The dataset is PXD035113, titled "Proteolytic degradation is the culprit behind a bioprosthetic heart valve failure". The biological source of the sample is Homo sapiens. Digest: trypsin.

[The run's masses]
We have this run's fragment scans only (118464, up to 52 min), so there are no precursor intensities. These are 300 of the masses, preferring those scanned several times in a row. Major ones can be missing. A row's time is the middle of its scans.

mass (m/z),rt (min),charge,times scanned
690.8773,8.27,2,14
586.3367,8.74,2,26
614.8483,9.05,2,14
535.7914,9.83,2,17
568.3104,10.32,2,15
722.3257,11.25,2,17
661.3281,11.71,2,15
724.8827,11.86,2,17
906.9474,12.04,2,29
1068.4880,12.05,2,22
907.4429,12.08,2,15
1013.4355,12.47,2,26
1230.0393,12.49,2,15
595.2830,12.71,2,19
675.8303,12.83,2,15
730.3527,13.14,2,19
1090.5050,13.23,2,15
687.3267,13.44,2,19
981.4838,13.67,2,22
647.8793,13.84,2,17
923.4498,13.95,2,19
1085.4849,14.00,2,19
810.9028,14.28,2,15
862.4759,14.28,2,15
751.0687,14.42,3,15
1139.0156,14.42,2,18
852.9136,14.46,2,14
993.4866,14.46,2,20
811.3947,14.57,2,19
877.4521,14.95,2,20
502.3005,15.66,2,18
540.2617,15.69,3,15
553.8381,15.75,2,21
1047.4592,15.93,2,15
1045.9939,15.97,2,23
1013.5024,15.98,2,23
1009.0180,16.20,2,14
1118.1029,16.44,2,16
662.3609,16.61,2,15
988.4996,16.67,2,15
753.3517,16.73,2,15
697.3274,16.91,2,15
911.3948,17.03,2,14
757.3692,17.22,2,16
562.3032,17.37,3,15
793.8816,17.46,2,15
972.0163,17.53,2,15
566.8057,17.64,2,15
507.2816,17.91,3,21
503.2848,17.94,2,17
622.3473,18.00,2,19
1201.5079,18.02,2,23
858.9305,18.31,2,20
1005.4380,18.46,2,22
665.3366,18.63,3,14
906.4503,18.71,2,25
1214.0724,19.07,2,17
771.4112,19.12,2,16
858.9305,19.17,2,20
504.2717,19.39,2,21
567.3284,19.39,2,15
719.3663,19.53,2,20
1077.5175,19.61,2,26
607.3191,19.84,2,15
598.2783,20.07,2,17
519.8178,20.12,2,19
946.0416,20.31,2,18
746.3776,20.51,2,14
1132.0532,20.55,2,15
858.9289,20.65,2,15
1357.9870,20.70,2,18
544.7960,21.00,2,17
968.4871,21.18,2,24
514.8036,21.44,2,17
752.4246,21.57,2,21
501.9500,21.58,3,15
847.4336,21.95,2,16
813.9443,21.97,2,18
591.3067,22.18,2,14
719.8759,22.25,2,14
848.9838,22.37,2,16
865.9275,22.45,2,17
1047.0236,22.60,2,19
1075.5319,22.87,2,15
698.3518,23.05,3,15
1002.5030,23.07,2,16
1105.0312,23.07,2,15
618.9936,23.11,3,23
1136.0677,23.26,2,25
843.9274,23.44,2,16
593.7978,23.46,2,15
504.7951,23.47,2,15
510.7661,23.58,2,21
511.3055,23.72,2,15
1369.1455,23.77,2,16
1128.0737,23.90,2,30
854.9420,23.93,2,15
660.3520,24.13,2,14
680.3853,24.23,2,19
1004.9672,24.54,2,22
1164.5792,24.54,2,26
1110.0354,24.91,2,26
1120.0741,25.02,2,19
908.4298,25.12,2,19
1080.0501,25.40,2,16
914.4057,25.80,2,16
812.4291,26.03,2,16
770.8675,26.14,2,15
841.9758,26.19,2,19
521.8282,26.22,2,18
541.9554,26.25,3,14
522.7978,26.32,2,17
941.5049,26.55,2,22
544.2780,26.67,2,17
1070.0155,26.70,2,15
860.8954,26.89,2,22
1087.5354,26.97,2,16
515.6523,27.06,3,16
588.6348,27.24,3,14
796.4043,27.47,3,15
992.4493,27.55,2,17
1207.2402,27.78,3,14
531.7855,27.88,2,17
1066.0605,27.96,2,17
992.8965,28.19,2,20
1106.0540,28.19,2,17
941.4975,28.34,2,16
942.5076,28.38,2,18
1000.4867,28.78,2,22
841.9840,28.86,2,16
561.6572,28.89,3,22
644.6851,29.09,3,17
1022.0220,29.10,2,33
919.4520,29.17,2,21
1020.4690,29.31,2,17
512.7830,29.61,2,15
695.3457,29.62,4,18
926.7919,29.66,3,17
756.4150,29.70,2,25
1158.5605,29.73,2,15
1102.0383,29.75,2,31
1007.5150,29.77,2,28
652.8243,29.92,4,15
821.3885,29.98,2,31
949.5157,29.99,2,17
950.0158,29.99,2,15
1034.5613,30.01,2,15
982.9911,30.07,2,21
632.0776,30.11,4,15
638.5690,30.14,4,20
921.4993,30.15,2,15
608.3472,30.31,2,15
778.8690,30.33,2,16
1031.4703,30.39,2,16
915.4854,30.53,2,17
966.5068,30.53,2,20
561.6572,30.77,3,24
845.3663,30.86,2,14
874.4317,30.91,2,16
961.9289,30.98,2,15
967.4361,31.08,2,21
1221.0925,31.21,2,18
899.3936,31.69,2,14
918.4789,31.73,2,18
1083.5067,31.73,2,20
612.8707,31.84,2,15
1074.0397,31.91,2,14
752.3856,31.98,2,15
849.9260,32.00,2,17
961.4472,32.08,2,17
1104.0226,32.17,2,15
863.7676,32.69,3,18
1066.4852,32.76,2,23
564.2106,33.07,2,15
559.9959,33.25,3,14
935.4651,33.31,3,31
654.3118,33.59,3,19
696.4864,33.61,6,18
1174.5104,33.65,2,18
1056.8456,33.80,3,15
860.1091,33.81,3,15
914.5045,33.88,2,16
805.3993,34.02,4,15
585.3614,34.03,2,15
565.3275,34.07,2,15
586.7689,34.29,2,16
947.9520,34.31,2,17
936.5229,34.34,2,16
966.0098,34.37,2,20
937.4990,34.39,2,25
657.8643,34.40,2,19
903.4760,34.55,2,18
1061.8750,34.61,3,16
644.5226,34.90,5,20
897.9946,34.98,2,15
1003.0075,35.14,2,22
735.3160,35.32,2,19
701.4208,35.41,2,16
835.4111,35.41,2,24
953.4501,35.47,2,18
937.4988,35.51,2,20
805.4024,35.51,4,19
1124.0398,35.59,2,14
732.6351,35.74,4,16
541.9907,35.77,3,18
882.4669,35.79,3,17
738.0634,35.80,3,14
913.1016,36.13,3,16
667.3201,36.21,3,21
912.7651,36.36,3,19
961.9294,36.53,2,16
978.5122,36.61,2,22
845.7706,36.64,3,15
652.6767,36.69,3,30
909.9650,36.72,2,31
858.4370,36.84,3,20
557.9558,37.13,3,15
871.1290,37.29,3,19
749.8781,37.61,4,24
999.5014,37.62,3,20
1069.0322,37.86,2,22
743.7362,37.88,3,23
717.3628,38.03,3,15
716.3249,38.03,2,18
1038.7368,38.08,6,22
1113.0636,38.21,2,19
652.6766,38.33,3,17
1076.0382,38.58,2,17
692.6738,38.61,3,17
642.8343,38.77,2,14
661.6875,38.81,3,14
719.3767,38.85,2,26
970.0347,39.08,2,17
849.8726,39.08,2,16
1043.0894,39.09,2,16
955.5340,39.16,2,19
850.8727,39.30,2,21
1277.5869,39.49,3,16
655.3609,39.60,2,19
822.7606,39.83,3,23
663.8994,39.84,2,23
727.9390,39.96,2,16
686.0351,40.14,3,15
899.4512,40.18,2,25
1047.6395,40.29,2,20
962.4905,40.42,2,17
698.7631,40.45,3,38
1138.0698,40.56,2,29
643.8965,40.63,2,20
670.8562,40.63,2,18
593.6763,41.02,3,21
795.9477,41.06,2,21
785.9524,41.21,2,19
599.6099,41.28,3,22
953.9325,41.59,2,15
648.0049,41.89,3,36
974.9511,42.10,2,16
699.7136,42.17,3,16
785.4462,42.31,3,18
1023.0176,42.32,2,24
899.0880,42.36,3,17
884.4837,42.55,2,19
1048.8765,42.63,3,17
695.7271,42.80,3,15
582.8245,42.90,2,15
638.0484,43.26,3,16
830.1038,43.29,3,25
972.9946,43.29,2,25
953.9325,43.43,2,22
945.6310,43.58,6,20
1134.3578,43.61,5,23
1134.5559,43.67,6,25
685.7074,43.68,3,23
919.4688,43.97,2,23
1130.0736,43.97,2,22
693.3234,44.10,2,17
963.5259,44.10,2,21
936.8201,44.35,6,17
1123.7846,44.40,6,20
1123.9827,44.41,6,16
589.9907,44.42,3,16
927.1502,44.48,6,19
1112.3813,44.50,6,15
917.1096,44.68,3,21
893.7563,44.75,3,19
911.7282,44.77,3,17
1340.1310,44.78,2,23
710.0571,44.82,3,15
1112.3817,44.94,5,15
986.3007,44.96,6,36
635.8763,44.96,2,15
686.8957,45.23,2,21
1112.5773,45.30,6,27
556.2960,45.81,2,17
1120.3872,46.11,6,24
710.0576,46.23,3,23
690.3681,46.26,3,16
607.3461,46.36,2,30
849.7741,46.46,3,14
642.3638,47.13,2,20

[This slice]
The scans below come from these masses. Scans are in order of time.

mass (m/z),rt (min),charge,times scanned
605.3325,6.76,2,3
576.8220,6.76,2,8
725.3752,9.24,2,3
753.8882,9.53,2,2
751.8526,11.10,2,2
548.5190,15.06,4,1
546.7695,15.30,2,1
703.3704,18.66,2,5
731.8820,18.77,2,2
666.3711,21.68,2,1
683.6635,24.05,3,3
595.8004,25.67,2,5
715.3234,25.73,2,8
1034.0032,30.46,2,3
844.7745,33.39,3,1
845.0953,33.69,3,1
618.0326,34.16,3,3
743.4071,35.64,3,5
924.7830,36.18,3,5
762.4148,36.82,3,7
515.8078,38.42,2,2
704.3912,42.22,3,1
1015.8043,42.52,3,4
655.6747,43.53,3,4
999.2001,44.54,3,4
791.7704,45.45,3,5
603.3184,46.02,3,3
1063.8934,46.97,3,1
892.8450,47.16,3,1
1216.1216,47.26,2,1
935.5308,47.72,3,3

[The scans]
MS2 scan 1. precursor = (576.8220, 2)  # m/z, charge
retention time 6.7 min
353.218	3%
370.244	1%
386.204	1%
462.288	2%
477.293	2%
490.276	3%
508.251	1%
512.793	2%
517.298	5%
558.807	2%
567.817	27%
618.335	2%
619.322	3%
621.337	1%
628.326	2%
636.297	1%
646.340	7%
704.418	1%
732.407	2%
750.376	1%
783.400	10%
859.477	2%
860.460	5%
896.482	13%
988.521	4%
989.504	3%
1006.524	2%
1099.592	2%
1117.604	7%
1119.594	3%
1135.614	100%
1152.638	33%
Assignments: 517.298 = y4; 646.340 = y5; 783.400 = y6; 896.482 = y7; 512.793 = y8²⁺; 370.244 = b3; 1006.524 = b8; 386.204 = y3-H2O; 628.326 = y5-H2O; 353.218 = b3-NH3; 490.276 = b4-NH3; 618.335 = b5-H2O; 619.322 = b5-NH3; 732.407 = b6-NH3; 859.477 = b7-H2O; 860.460 = b7-NH3; 988.521 = b8-H2O; 989.504 = b8-NH3; 567.817 = p-H2O²⁺; 1152.638 = p; 508.251 = int(HELQ)
Match: QKLHELQEK, 0.99

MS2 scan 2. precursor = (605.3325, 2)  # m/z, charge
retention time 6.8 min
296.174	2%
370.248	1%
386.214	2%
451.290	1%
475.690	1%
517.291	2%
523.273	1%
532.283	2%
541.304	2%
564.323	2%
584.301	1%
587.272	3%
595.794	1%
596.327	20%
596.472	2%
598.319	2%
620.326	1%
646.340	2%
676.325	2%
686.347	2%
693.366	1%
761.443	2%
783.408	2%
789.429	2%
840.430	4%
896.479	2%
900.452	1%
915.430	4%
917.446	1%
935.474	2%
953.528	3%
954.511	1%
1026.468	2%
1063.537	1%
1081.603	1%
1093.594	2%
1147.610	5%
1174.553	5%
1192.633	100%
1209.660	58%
Against scan 1, this peptide measures about 57.02 Da heavier. Recurring here: that scan's y4, y5, y6 and y7. Moved by the same mass, divided by the ion's charge: that scan's b8 to 1063.537, y8²⁺ to 541.304.
Assignments: 517.291 = y4; 646.340 = y5; 783.408 = y6; 896.479 = y7; 1081.603 = y8; 541.304 = y8²⁺; 564.323 = b4; 693.366 = b5; 1063.537 = b8; 532.283 = b8²⁺; 296.174 = b2-H2O; 789.429 = b6-NH3; 523.273 = b8-H2O²⁺; 596.327 = p-H2O²⁺; 1209.660 = p
Match: QK(cam)LHELQEK, 0.70; or another sequence or form, 0.30

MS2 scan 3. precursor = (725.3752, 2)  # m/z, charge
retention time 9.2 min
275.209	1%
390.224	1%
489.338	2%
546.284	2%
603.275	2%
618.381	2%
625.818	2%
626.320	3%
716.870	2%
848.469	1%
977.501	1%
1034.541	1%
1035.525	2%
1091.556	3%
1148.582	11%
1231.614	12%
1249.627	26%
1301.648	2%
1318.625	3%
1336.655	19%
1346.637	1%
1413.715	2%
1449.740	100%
Assignments: 275.209 = y2; 489.338 = y4; 618.381 = y5; 848.469 = y7; 977.501 = y8; 1034.541 = y9; 1091.556 = y10; 546.284 = y10²⁺; 1148.582 = y11; 1249.627 = y12; 1336.655 = y13; 1231.614 = y12-H2O; 716.870 = p-NH3²⁺; 1449.740 = p
Match: ISTGGGETEETLKK, 0.99

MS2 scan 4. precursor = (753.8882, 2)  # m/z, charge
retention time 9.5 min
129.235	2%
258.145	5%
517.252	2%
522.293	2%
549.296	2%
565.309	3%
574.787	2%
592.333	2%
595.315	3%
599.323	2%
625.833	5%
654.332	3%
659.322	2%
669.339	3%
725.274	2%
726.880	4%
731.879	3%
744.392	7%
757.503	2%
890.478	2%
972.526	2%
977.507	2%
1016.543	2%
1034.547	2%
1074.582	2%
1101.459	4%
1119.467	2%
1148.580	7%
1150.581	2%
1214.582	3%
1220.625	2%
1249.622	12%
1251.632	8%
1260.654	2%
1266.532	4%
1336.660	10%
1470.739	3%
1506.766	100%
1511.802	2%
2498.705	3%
Assignments: 977.507 = y8; 1034.547 = y9; 1148.580 = y11; 574.787 = y11²⁺; 1249.622 = y12; 1336.660 = y13; 258.145 = b2; 1119.467 = b11; 1016.543 = y9-H2O; 1101.459 = b11-H2O; 1506.766 = p
Match: (cam)-ISTGGGETEETLKK, 0.35; or another sequence or form, 0.65

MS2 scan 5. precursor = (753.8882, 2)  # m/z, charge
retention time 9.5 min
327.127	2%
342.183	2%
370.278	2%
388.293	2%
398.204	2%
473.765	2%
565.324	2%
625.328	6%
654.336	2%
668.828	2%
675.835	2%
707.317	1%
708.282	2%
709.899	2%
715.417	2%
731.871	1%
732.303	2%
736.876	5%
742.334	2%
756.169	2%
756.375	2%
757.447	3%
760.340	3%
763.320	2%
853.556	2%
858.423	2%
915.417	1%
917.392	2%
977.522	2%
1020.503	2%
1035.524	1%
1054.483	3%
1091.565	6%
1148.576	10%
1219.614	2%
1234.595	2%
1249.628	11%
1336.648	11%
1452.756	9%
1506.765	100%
Relative to scan 3, the neutral mass is about 57.03 Da heavier. The peaks in common include that scan's y8, y10, y11, y12 and y13.
Assignments: 388.293 = y3; 977.522 = y8; 1091.565 = y10; 1148.576 = y11; 1249.628 = y12; 625.328 = y12²⁺; 1336.648 = y13; 668.828 = y13²⁺; 760.340 = b8; 398.204 = b4-H2O; 742.334 = b8-H2O; 1506.765 = p
Match: (cam)-ISTGGGETEETLKK, 0.85; or another sequence or form, 0.15

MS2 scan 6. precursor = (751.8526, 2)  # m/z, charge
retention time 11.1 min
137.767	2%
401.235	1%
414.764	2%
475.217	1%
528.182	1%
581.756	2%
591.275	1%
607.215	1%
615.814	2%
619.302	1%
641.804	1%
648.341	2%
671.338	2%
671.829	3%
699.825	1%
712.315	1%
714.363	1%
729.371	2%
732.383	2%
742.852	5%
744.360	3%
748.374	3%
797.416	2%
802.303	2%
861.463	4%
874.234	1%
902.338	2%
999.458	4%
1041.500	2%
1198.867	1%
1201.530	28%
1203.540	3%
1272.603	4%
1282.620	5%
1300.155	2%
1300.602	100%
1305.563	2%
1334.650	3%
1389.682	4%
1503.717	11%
Assignments: none made
Match: no confident match

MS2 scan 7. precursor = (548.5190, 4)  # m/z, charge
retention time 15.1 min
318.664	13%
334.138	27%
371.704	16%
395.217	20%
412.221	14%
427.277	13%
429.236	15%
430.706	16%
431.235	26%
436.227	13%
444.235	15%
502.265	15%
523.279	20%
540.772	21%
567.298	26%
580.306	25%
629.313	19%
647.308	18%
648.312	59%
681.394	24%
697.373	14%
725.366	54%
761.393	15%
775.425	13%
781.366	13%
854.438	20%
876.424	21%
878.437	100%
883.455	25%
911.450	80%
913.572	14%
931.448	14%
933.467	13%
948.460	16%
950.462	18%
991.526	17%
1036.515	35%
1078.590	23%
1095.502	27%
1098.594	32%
Assignments: 523.279 = y4; 580.306 = y5; 781.366 = y7; 878.437 = y8; 395.217 = b3; 567.298 = b5; 725.366 = b7; 911.450 = b8; 430.706 = y8-H2O²⁺; 931.448 = y9-H2O; 1036.515 = y19-H2O²⁺; 318.664 = b6-H2O²⁺; 648.312 = b12-H2O²⁺; 697.373 = a7; 883.455 = a8
Match: TRHTASAWLMSAPNSGPHNR, 0.90

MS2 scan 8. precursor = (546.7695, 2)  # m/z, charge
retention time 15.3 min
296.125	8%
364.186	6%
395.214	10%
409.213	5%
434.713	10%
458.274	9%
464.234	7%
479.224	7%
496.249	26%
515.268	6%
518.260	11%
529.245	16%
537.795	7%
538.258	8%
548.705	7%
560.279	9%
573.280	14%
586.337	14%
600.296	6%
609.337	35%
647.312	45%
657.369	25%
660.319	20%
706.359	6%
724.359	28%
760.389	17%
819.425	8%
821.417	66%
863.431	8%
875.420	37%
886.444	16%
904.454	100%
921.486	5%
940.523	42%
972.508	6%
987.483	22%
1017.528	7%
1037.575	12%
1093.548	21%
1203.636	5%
Assignments: 496.249 = y4; 609.337 = y5; 724.359 = y6; 821.417 = y7; 904.454 = y8; 479.224 = y4-NH3; 706.359 = y6-H2O; 886.444 = y8-H2O; 987.483 = y9-H2O; 538.258 = p-NH3²⁺; 296.125 = int(T(-h2o)PD)
Match: STT(-h2o)PDITGYR, 0.85; or another sequence or form, 0.15

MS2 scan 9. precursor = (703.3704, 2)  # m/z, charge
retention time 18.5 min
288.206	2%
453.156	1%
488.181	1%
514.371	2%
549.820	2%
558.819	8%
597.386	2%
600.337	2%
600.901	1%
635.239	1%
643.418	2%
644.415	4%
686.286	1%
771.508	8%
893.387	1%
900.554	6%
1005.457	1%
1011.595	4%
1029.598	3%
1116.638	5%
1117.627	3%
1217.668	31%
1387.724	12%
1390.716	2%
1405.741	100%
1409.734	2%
Assignments: 288.206 = y2; 514.371 = y4; 643.418 = y5; 771.508 = y6; 900.554 = y7; 1029.598 = y8; 1116.638 = y9; 558.819 = y9²⁺; 1217.668 = y10; 635.239 = b6; 1005.457 = b9; 1011.595 = y8-H2O; 549.820 = y9-H2O²⁺; 600.337 = y10-H2O²⁺; 488.181 = b5-H2O; 1405.741 = p
Match: GMTSEEKEILIR, 0.99

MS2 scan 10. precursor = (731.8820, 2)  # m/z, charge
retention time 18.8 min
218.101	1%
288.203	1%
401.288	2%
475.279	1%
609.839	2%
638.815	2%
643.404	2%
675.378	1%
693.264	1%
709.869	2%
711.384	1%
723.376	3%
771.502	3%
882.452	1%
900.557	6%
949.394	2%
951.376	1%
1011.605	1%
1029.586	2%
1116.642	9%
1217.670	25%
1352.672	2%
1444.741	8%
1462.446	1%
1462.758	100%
Relative to scan 9, the neutral mass is about 57.02 Da heavier. Shared peaks include that scan's y2, y5, y6, y7, y8, y9 and y10.
Assignments: 288.203 = y2; 401.288 = y3; 643.404 = y5; 771.502 = y6; 900.557 = y7; 1029.586 = y8; 1116.642 = y9; 1217.670 = y10; 949.394 = b8; 723.376 = p-NH3²⁺; 1462.758 = p
Match: (cam)-GMTSEEKEILIR, 0.50; or GM(cam)TSEEKEILIR, 0.20; or another sequence or form, 0.30

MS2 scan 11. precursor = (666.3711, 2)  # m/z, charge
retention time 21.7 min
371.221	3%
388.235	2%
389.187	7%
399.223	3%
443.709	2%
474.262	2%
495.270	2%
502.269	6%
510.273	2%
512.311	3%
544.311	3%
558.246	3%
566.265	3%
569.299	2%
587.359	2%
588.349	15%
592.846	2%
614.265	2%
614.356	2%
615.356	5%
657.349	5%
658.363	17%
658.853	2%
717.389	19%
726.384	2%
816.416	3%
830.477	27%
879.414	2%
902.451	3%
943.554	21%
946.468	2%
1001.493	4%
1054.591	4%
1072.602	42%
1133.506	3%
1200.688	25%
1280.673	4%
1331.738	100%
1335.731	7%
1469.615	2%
Assignments: 388.235 = y3; 588.349 = y5; 717.389 = y6; 830.477 = y7; 943.554 = y8; 1072.602 = y9; 1200.688 = y10; 389.187 = b3; 502.269 = b4; 615.356 = b5; 1054.591 = y9-H2O; 726.384 = b6-H2O; 587.359 = a5; 1331.738 = p
Match: MKELLETVVNR, 0.99

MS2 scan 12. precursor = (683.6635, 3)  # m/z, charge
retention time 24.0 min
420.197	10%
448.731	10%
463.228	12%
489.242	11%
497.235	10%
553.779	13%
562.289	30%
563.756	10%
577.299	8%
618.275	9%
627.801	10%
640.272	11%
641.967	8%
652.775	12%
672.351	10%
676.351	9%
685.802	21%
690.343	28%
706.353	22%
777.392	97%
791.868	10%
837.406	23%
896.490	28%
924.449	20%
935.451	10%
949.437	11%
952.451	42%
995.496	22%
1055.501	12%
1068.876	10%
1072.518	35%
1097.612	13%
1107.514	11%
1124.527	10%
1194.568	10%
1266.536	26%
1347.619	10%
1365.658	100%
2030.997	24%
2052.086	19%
Assignments: none made
Match: no reliable match
Part of the spectrum fits: RLYGSEAFATDFQDSAAAK, 3+, precursor 683.32. Ions: 690.343 = y7; 706.353 = b6; 777.392 = b7; 837.406 = y8; 995.496 = b9; 1124.527 = y11

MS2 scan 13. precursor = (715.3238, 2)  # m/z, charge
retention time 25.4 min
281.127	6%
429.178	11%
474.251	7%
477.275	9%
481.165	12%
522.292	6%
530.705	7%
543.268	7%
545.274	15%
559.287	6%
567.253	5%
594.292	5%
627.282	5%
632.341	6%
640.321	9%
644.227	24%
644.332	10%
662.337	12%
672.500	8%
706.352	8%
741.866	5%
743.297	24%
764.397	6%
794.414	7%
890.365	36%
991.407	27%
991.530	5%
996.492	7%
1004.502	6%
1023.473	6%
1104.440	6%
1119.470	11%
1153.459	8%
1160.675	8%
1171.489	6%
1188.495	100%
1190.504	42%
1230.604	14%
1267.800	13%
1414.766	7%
Assignments: none made
Match: unassigned

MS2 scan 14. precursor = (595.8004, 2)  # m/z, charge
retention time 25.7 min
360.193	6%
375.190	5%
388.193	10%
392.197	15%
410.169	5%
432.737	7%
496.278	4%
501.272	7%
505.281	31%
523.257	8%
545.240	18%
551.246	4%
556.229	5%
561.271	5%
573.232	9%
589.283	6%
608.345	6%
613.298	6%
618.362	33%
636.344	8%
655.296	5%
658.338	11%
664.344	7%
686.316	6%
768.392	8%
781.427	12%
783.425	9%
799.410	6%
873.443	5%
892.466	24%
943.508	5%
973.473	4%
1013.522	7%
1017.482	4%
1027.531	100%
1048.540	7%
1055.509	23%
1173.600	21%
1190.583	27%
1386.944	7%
Assignments: 392.197 = y3; 505.281 = y4; 618.362 = y5; 781.427 = y6; 432.737 = y7²⁺; 1027.531 = y8; 410.169 = b3; 573.232 = b4; 686.316 = b5; 799.410 = b6; 545.240 = a4; 360.193 = int(T(-h2o)YL); 523.257 = int(YT(-h2o)YL)
Match: YYT(-h2o)YLIMNK, 0.90

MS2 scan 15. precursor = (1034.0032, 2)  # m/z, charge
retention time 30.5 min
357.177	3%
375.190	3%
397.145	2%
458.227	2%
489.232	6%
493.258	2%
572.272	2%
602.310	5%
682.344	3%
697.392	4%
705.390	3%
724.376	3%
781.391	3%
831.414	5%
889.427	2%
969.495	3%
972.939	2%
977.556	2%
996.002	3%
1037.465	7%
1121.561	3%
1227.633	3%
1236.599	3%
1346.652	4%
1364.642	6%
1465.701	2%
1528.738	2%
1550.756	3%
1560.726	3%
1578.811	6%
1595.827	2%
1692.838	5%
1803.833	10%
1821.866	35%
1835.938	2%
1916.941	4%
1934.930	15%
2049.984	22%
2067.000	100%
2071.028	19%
Assignments: 375.190 = y3; 489.232 = y4; 602.310 = y5; 831.414 = y7; 1595.827 = y14; 969.495 = y17²⁺; 1121.561 = b10; 1236.599 = b11; 1364.642 = b12; 1465.701 = b13; 1692.838 = b15; 1821.866 = b16; 1934.930 = b17; 357.177 = y3-H2O; 889.427 = b8-H2O; 1346.652 = b12-H2O; 781.391 = b14-NH3²⁺; 1803.833 = b16-H2O; 1916.941 = b17-H2O; 2067.000 = p; 458.227 = int(QTLD)
Match: EENVGLHQTLDQTLNELN, 0.99

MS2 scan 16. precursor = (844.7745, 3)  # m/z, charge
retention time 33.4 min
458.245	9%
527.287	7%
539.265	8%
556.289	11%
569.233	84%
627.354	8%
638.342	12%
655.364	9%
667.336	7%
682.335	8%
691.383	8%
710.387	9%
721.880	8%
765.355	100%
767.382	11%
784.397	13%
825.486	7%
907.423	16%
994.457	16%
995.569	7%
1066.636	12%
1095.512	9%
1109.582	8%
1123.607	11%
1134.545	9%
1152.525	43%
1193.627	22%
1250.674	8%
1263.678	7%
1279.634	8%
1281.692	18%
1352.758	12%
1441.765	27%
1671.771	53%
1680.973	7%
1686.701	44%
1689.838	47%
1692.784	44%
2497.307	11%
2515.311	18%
Assignments: 569.233 = y5; 765.355 = y7; 907.423 = y9; 994.457 = y10; 1095.512 = y11; 1152.525 = y12; 1109.582 = y23²⁺; 556.289 = b5; 655.364 = b6; 784.397 = b7; 1281.692 = b12; 539.265 = b5-NH3; 638.342 = b6-NH3; 767.382 = b7-NH3; 1193.627 = b11-NH3; 1263.678 = b12-H2O; 710.387 = b14-H2O²⁺
Match: QWAGLVEKVQAAVGTSAAPVPSDNH, 0.90

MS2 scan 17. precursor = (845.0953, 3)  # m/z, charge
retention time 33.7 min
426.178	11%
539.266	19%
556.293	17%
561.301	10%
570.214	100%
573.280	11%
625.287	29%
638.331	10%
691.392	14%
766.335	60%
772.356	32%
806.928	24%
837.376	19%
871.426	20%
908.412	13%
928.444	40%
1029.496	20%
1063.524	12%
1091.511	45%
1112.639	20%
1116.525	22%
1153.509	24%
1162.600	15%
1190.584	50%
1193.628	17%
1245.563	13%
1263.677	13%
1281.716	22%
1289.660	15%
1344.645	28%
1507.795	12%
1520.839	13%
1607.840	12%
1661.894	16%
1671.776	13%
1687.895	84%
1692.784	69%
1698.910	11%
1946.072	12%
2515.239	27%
Relative to scan 16, this peptide measures about 0.96 Da heavier. Shared peaks include scan 16's b5 and b12. Shifted by that mass: that scan's y7 to 766.335, y12 to 1153.509.
Assignments: 570.214 = y5; 766.335 = y7; 837.376 = y8; 908.412 = y9; 1153.509 = y12; 556.293 = b5; 1281.716 = b12; 426.178 = b4-NH3; 539.266 = b5-NH3; 638.331 = b6-NH3; 561.301 = b10-H2O²⁺; 1193.628 = b11-NH3; 1263.677 = b12-H2O; 1520.839 = b15-H2O; 1607.840 = b16-H2O; 1946.072 = b20-H2O
Match: QWAGLVEKVQAAVGTSAAPVPSDN(deam)H, 0.85; or another sequence or form, 0.15

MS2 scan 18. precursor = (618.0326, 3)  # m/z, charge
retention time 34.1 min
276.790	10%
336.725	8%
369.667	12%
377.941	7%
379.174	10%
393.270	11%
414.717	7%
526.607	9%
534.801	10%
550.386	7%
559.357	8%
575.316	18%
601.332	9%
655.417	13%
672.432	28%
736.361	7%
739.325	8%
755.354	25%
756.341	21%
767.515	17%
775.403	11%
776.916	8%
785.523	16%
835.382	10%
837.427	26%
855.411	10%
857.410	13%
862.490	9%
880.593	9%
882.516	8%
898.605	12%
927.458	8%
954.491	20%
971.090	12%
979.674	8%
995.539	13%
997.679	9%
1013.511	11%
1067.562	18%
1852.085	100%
Assignments: 559.357 = y5; 672.432 = y6; 336.725 = y6²⁺; 785.523 = y7; 393.270 = y7²⁺; 898.605 = y8; 954.491 = b8; 1067.562 = b9; 655.417 = y6-NH3; 767.515 = y7-H2O; 880.593 = y8-H2O; 1852.085 = p
Match: (ac)-M(ox)LPPWTLGLLLLATVR, 0.90

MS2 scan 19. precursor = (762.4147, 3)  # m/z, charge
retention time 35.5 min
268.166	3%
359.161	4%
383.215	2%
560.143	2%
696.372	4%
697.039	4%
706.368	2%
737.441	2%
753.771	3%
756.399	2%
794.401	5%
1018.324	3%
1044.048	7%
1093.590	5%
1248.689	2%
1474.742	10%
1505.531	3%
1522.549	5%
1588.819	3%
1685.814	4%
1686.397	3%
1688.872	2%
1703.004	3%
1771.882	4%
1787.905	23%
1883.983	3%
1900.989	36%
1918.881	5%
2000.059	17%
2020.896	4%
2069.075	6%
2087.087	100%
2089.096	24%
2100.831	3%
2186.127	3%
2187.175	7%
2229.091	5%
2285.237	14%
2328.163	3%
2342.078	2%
Assignments: 794.401 = y12²⁺; 1787.905 = y14; 1900.989 = y15; 2000.059 = y16; 2087.087 = y17; 1044.048 = y17²⁺; 696.372 = y17³⁺; 1093.590 = y18²⁺; 1248.689 = b11; 2069.075 = y17-H2O; 268.166 = b3-H2O; 2285.237 = p
Match: VVSVLTVLH(cam)QDWLNGKEYK, 0.25; or VVSVLTVLHQD(cam)WLNGKEYK, 0.10; or another sequence or form, 0.65

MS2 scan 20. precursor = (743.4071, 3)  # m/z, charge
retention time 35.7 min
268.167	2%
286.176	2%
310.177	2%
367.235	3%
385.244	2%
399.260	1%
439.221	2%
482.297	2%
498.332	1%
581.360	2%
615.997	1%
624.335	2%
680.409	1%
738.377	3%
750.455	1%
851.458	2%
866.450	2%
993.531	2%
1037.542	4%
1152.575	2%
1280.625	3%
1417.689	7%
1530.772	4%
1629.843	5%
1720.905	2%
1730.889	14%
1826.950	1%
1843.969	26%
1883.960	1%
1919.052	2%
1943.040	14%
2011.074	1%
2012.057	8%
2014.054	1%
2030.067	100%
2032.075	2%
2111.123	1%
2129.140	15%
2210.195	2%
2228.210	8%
Assignments: 310.177 = y2; 439.221 = y3; 624.335 = y5; 738.377 = y6; 851.458 = y7; 1037.542 = y8; 1152.575 = y9; 1280.625 = y10; 1417.689 = y11; 1530.772 = y12; 1629.843 = y13; 1730.889 = y14; 1843.969 = y15; 1943.040 = y16; 2030.067 = y17; 2129.140 = y18; 286.176 = b3; 385.244 = b4; 498.332 = b5; 1919.052 = b17; 1826.950 = y15-NH3; 2012.057 = y17-H2O; 2111.123 = y18-H2O; 268.167 = b3-H2O; 367.235 = b4-H2O; 581.360 = b6-H2O; 2228.210 = p; 399.260 = int(VSVL)
Match: VVSVLTVLHQDWLNGKEYK, 0.99

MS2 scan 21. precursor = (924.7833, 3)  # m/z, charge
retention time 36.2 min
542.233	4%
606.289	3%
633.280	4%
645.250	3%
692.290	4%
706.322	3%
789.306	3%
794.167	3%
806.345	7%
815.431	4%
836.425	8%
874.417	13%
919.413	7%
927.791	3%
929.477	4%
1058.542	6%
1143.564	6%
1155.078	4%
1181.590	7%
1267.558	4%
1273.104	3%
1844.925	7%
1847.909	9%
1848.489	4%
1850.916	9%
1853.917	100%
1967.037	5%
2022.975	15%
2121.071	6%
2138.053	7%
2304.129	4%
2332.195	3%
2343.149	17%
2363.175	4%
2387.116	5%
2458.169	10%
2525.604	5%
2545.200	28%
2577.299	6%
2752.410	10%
Assignments: 706.322 = y6; 874.417 = y8; 1058.542 = y10; 1853.917 = y18; 1143.564 = y22²⁺; 2343.149 = y23; 2458.169 = y24; 2545.200 = y25; 1273.104 = y25²⁺; 919.413 = b9; 789.306 = b8-NH3
Match: NISDGFDGIPDNVDAALALPAHSYSGR, 0.90

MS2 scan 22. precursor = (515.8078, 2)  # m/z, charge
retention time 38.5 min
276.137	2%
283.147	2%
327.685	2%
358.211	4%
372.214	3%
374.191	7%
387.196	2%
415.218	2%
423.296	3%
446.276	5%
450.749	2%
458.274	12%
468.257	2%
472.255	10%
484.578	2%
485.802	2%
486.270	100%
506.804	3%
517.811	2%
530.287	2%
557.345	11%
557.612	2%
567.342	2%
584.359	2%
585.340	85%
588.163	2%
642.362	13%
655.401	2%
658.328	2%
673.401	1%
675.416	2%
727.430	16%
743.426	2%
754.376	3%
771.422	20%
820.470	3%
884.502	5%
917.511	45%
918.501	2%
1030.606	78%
Assignments: 446.276 = y3; 673.401 = y5; 820.470 = y6; 358.211 = b3; 585.340 = b5; 771.422 = b6; 884.502 = b7; 557.345 = a5; 743.426 = a6; 506.804 = p-H2O²⁺; 1030.606 = p
Match: PIFVQWLK, 0.85; or PIFQVWLK, 0.10

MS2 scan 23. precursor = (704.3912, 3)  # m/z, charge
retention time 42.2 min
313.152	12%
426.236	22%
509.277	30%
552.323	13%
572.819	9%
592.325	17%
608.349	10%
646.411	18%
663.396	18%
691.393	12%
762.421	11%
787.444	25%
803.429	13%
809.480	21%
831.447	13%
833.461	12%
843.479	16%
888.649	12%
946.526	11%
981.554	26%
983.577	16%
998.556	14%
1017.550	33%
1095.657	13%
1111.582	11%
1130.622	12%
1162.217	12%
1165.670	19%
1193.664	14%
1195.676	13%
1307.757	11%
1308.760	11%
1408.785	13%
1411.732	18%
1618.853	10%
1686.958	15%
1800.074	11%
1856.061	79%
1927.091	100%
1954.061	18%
Assignments: none made
Match: unassigned

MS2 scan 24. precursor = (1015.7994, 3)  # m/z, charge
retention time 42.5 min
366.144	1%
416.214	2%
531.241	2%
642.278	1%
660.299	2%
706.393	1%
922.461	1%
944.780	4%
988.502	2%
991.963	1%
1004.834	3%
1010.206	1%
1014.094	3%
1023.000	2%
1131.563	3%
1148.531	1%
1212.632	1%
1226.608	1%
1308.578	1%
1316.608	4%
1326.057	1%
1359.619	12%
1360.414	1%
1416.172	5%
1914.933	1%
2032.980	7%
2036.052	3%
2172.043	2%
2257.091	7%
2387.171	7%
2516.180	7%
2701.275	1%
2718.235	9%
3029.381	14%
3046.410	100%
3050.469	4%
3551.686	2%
Assignments: 1131.563 = y10; 2257.091 = y20; 416.214 = b4; 531.241 = b5; 642.278 = b6-H2O
Match: TNISDEESEQATEMLVHN(-nh3)AQNLM(ox)QSVK, 0.10; or TNISDEESEQATEMLVHNAQN(-nh3)LM(ox)QSVK, 0.10; or TNISDEESEQATEMLVHNAQNLM(ox)Q(-nh3)SVK, 0.05; or TNISDEESEQATEMLVHNAQ(-nh3)NLM(ox)QSVK, 0.05; or another sequence or form, 0.70

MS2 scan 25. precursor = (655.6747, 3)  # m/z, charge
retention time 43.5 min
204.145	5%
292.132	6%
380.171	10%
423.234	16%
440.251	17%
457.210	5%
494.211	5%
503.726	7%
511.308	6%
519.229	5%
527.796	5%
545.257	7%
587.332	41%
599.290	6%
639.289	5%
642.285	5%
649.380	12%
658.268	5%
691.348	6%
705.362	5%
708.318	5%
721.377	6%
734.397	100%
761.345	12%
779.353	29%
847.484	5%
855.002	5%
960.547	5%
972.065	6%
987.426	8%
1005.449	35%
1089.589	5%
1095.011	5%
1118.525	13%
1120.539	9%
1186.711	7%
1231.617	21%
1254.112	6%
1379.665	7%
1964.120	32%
Assignments: none made
Match: no reliable match

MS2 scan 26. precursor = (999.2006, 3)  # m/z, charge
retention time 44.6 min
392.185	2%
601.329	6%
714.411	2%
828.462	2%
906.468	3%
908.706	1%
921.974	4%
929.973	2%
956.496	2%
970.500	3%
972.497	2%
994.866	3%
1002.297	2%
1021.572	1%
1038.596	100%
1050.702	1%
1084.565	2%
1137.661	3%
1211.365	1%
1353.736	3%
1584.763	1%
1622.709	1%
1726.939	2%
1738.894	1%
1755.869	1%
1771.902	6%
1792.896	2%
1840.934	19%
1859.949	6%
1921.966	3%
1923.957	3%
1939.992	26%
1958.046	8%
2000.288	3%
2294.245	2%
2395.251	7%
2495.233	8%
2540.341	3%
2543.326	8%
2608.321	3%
Assignments: 601.329 = y5; 714.411 = y6; 828.462 = y7; 1038.596 = y9; 1137.661 = y10; 1353.736 = y12; 1771.902 = b15; 929.973 = b16²⁺; 1084.565 = b19²⁺; 2395.251 = b21; 1021.572 = y9-NH3; 1840.934 = b16-H2O; 1939.992 = b17-H2O; 970.500 = b17-H2O²⁺
Match: LNNLTFLYLDHNALESVPLNLPESLR, 0.90

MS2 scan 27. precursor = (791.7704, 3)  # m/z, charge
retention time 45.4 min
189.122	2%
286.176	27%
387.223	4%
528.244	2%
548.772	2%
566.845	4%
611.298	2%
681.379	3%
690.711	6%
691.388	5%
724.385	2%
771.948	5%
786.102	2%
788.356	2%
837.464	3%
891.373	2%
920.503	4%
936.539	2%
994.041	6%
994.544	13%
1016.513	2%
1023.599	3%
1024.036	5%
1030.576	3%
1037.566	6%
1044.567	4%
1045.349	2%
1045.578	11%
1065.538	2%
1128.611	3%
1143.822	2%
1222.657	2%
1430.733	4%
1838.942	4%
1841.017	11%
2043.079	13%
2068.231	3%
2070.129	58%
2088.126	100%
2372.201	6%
Assignments: 189.122 = y2; 286.176 = y3; 387.223 = y4; 611.298 = b5; 724.385 = b6; 837.464 = b7; 936.539 = b8; 1037.566 = b9; 771.948 = b14²⁺; 920.503 = b17²⁺; 994.041 = b18²⁺; 2088.126 = b19; 1044.567 = b19²⁺; 1128.611 = b21²⁺; 2070.129 = b19-H2O; 786.102 = p-NH3³⁺; 994.544 = b18²⁺ 13C
Match: LLSHC(cam)LLVTLAAHLPAEFTPAV, 0.99

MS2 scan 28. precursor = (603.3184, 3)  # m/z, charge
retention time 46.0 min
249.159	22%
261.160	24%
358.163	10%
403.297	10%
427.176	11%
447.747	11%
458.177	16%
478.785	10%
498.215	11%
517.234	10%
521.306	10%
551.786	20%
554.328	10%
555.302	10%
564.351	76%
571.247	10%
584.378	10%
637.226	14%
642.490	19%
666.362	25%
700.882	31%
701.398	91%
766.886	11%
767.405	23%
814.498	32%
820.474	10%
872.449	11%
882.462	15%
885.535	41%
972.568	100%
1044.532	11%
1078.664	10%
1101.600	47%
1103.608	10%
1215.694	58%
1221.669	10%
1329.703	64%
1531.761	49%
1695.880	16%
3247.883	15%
Assignments: 564.351 = y4; 701.398 = y5; 814.498 = y6; 885.535 = y7; 972.568 = y8; 1101.600 = y9; 1329.703 = y11; 700.882 = y12²⁺; 249.159 = a2; 358.163 = int(DLE)
Match: IYMADLESALHYILR, 0.99

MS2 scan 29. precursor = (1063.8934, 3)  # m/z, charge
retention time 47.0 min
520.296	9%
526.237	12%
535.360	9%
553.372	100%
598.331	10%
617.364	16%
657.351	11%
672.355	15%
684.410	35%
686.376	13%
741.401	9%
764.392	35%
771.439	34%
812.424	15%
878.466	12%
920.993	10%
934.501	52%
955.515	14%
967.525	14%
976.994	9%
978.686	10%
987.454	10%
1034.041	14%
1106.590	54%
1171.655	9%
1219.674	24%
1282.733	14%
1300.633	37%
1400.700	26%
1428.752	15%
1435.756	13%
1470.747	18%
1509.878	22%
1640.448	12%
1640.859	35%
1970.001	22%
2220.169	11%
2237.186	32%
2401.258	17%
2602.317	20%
Assignments: 553.372 = y5; 684.410 = y6; 771.439 = y7; 934.501 = y8; 1106.590 = y10; 1219.674 = y11; 1435.756 = y13; 657.351 = b6; 1300.633 = b12; 1470.747 = b14; 764.392 = b15²⁺; 1640.859 = b16; 920.993 = b18²⁺; 1970.001 = b19; 812.424 = b16-NH3²⁺; 976.994 = b19-NH3²⁺; 2237.186 = b22-H2O; 2401.258 = b23-NH3
Match: TVIEVDERGTEAVAGILSEITAYSMPPVIK via the M+1 peak, 0.90

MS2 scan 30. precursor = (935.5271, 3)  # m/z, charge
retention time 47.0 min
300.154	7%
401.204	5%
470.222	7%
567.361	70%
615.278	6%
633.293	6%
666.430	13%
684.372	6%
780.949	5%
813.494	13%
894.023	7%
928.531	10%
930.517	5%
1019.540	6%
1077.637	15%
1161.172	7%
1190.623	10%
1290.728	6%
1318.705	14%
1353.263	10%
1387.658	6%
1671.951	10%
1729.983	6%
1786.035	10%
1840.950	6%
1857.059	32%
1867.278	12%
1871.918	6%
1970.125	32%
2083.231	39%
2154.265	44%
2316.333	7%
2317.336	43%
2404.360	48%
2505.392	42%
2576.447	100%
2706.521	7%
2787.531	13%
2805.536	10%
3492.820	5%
Assignments: 567.361 = y5; 666.430 = y6; 813.494 = y7; 928.531 = y8; 1190.623 = y10; 1318.705 = y11; 1786.035 = y15; 1857.059 = y16; 1970.125 = y17; 2083.231 = y18; 2154.265 = y19; 1077.637 = y19²⁺; 2317.336 = y20; 2404.360 = y21; 2505.392 = y22; 2576.447 = y23; 1353.263 = y24²⁺; 300.154 = b3; 401.204 = b4; 1019.540 = b10; 1729.983 = b16; 470.222 = b5-H2O; 633.293 = b6-H2O; 930.517 = b17-NH3²⁺
Match: VEATSYALLALLQLKDFDFVPPVVR, 0.99

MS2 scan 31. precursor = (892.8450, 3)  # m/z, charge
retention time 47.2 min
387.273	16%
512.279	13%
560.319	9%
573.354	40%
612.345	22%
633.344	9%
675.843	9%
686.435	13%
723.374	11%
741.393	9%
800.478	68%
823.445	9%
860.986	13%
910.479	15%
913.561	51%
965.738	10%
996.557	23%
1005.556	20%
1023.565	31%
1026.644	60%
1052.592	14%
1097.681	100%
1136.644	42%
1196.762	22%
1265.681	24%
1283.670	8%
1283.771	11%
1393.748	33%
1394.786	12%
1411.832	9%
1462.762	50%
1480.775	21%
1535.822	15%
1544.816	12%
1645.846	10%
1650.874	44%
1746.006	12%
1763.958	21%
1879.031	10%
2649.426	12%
Assignments: 387.273 = y3; 573.354 = y4; 686.435 = y5; 800.478 = y6; 913.561 = y7; 1026.644 = y8; 1097.681 = y9; 1196.762 = y10; 1283.771 = y11; 1411.832 = y12; 612.345 = b5; 823.445 = b7; 910.479 = b8; 1023.565 = b9; 512.279 = b9²⁺; 1136.644 = b10; 1265.681 = b11; 633.344 = b11²⁺; 1393.748 = b12; 1480.775 = b13; 1650.874 = b15; 1763.958 = b16; 1052.592 = b19²⁺; 1005.556 = b9-H2O; 560.319 = b10-NH3²⁺; 1462.762 = b13-H2O
Match: IRVENPNSLLEQSVALLNLWVIR, 0.99

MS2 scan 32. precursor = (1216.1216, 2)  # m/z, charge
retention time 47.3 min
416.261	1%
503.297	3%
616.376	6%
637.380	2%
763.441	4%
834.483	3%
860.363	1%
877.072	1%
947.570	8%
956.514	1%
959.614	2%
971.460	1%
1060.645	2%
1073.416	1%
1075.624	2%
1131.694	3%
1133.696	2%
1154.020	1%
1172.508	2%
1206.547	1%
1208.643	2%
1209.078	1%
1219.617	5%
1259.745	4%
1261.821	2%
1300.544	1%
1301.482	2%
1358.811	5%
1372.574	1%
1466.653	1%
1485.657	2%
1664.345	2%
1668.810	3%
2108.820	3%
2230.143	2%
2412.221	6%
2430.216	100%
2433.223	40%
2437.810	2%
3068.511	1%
Assignments: 416.261 = y3; 503.297 = y4; 616.376 = y5; 763.441 = y6; 834.483 = y7; 947.570 = y8; 1060.645 = y9; 1131.694 = y10; 1259.745 = y11; 1358.811 = y12; 1073.416 = b10; 1300.544 = b12; 1668.810 = b16; 1466.653 = b14-H2O
Match: TMADSSYTSEVQAILAFLSLQR, 0.90

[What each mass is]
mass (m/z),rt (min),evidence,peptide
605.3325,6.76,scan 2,QK(cam)LHELQEK (uncertain)
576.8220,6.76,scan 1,QKLHELQEK
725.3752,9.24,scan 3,ISTGGGETEETLKK
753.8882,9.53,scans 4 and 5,(cam)-ISTGGGETEETLKK
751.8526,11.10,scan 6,no label
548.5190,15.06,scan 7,TRHTASAWLMSAPNSGPHNR
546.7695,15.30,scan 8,STT(-h2o)PDITGYR
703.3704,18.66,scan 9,GMTSEEKEILIR
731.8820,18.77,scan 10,(cam)-GMTSEEKEILIR (uncertain)
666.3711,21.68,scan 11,MKELLETVVNR
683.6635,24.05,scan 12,no label
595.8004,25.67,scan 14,YYT(-h2o)YLIMNK
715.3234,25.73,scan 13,no label
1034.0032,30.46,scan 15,EENVGLHQTLDQTLNELN
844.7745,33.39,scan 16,QWAGLVEKVQAAVGTSAAPVPSDNH
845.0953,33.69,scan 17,QWAGLVEKVQAAVGTSAAPVPSDN(deam)H
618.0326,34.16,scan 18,(ac)-M(ox)LPPWTLGLLLLATVR
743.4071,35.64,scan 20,VVSVLTVLHQDWLNGKEYK
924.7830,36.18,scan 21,NISDGFDGIPDNVDAALALPAHSYSGR
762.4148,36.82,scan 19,VVSVLTVLH(cam)QDWLNGKEYK (only a guess)
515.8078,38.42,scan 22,PIFVQWLK
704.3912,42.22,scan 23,no label
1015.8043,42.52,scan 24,TNISDEESEQATEMLVHN(-nh3)AQNLM(ox)QSVK (only a guess)
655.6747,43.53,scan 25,no label
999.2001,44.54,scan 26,LNNLTFLYLDHNALESVPLNLPESLR
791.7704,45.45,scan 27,LLSHC(cam)LLVTLAAHLPAEFTPAV
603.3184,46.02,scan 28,IYMADLESALHYILR
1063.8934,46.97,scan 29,TVIEVDERGTEAVAGILSEITAYSMPPVIK via the M+1 peak
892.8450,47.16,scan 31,IRVENPNSLLEQSVALLNLWVIR
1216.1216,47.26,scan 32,TMADSSYTSEVQAILAFLSLQR
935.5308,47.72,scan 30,VEATSYALLALLQLKDFDFVPPVVR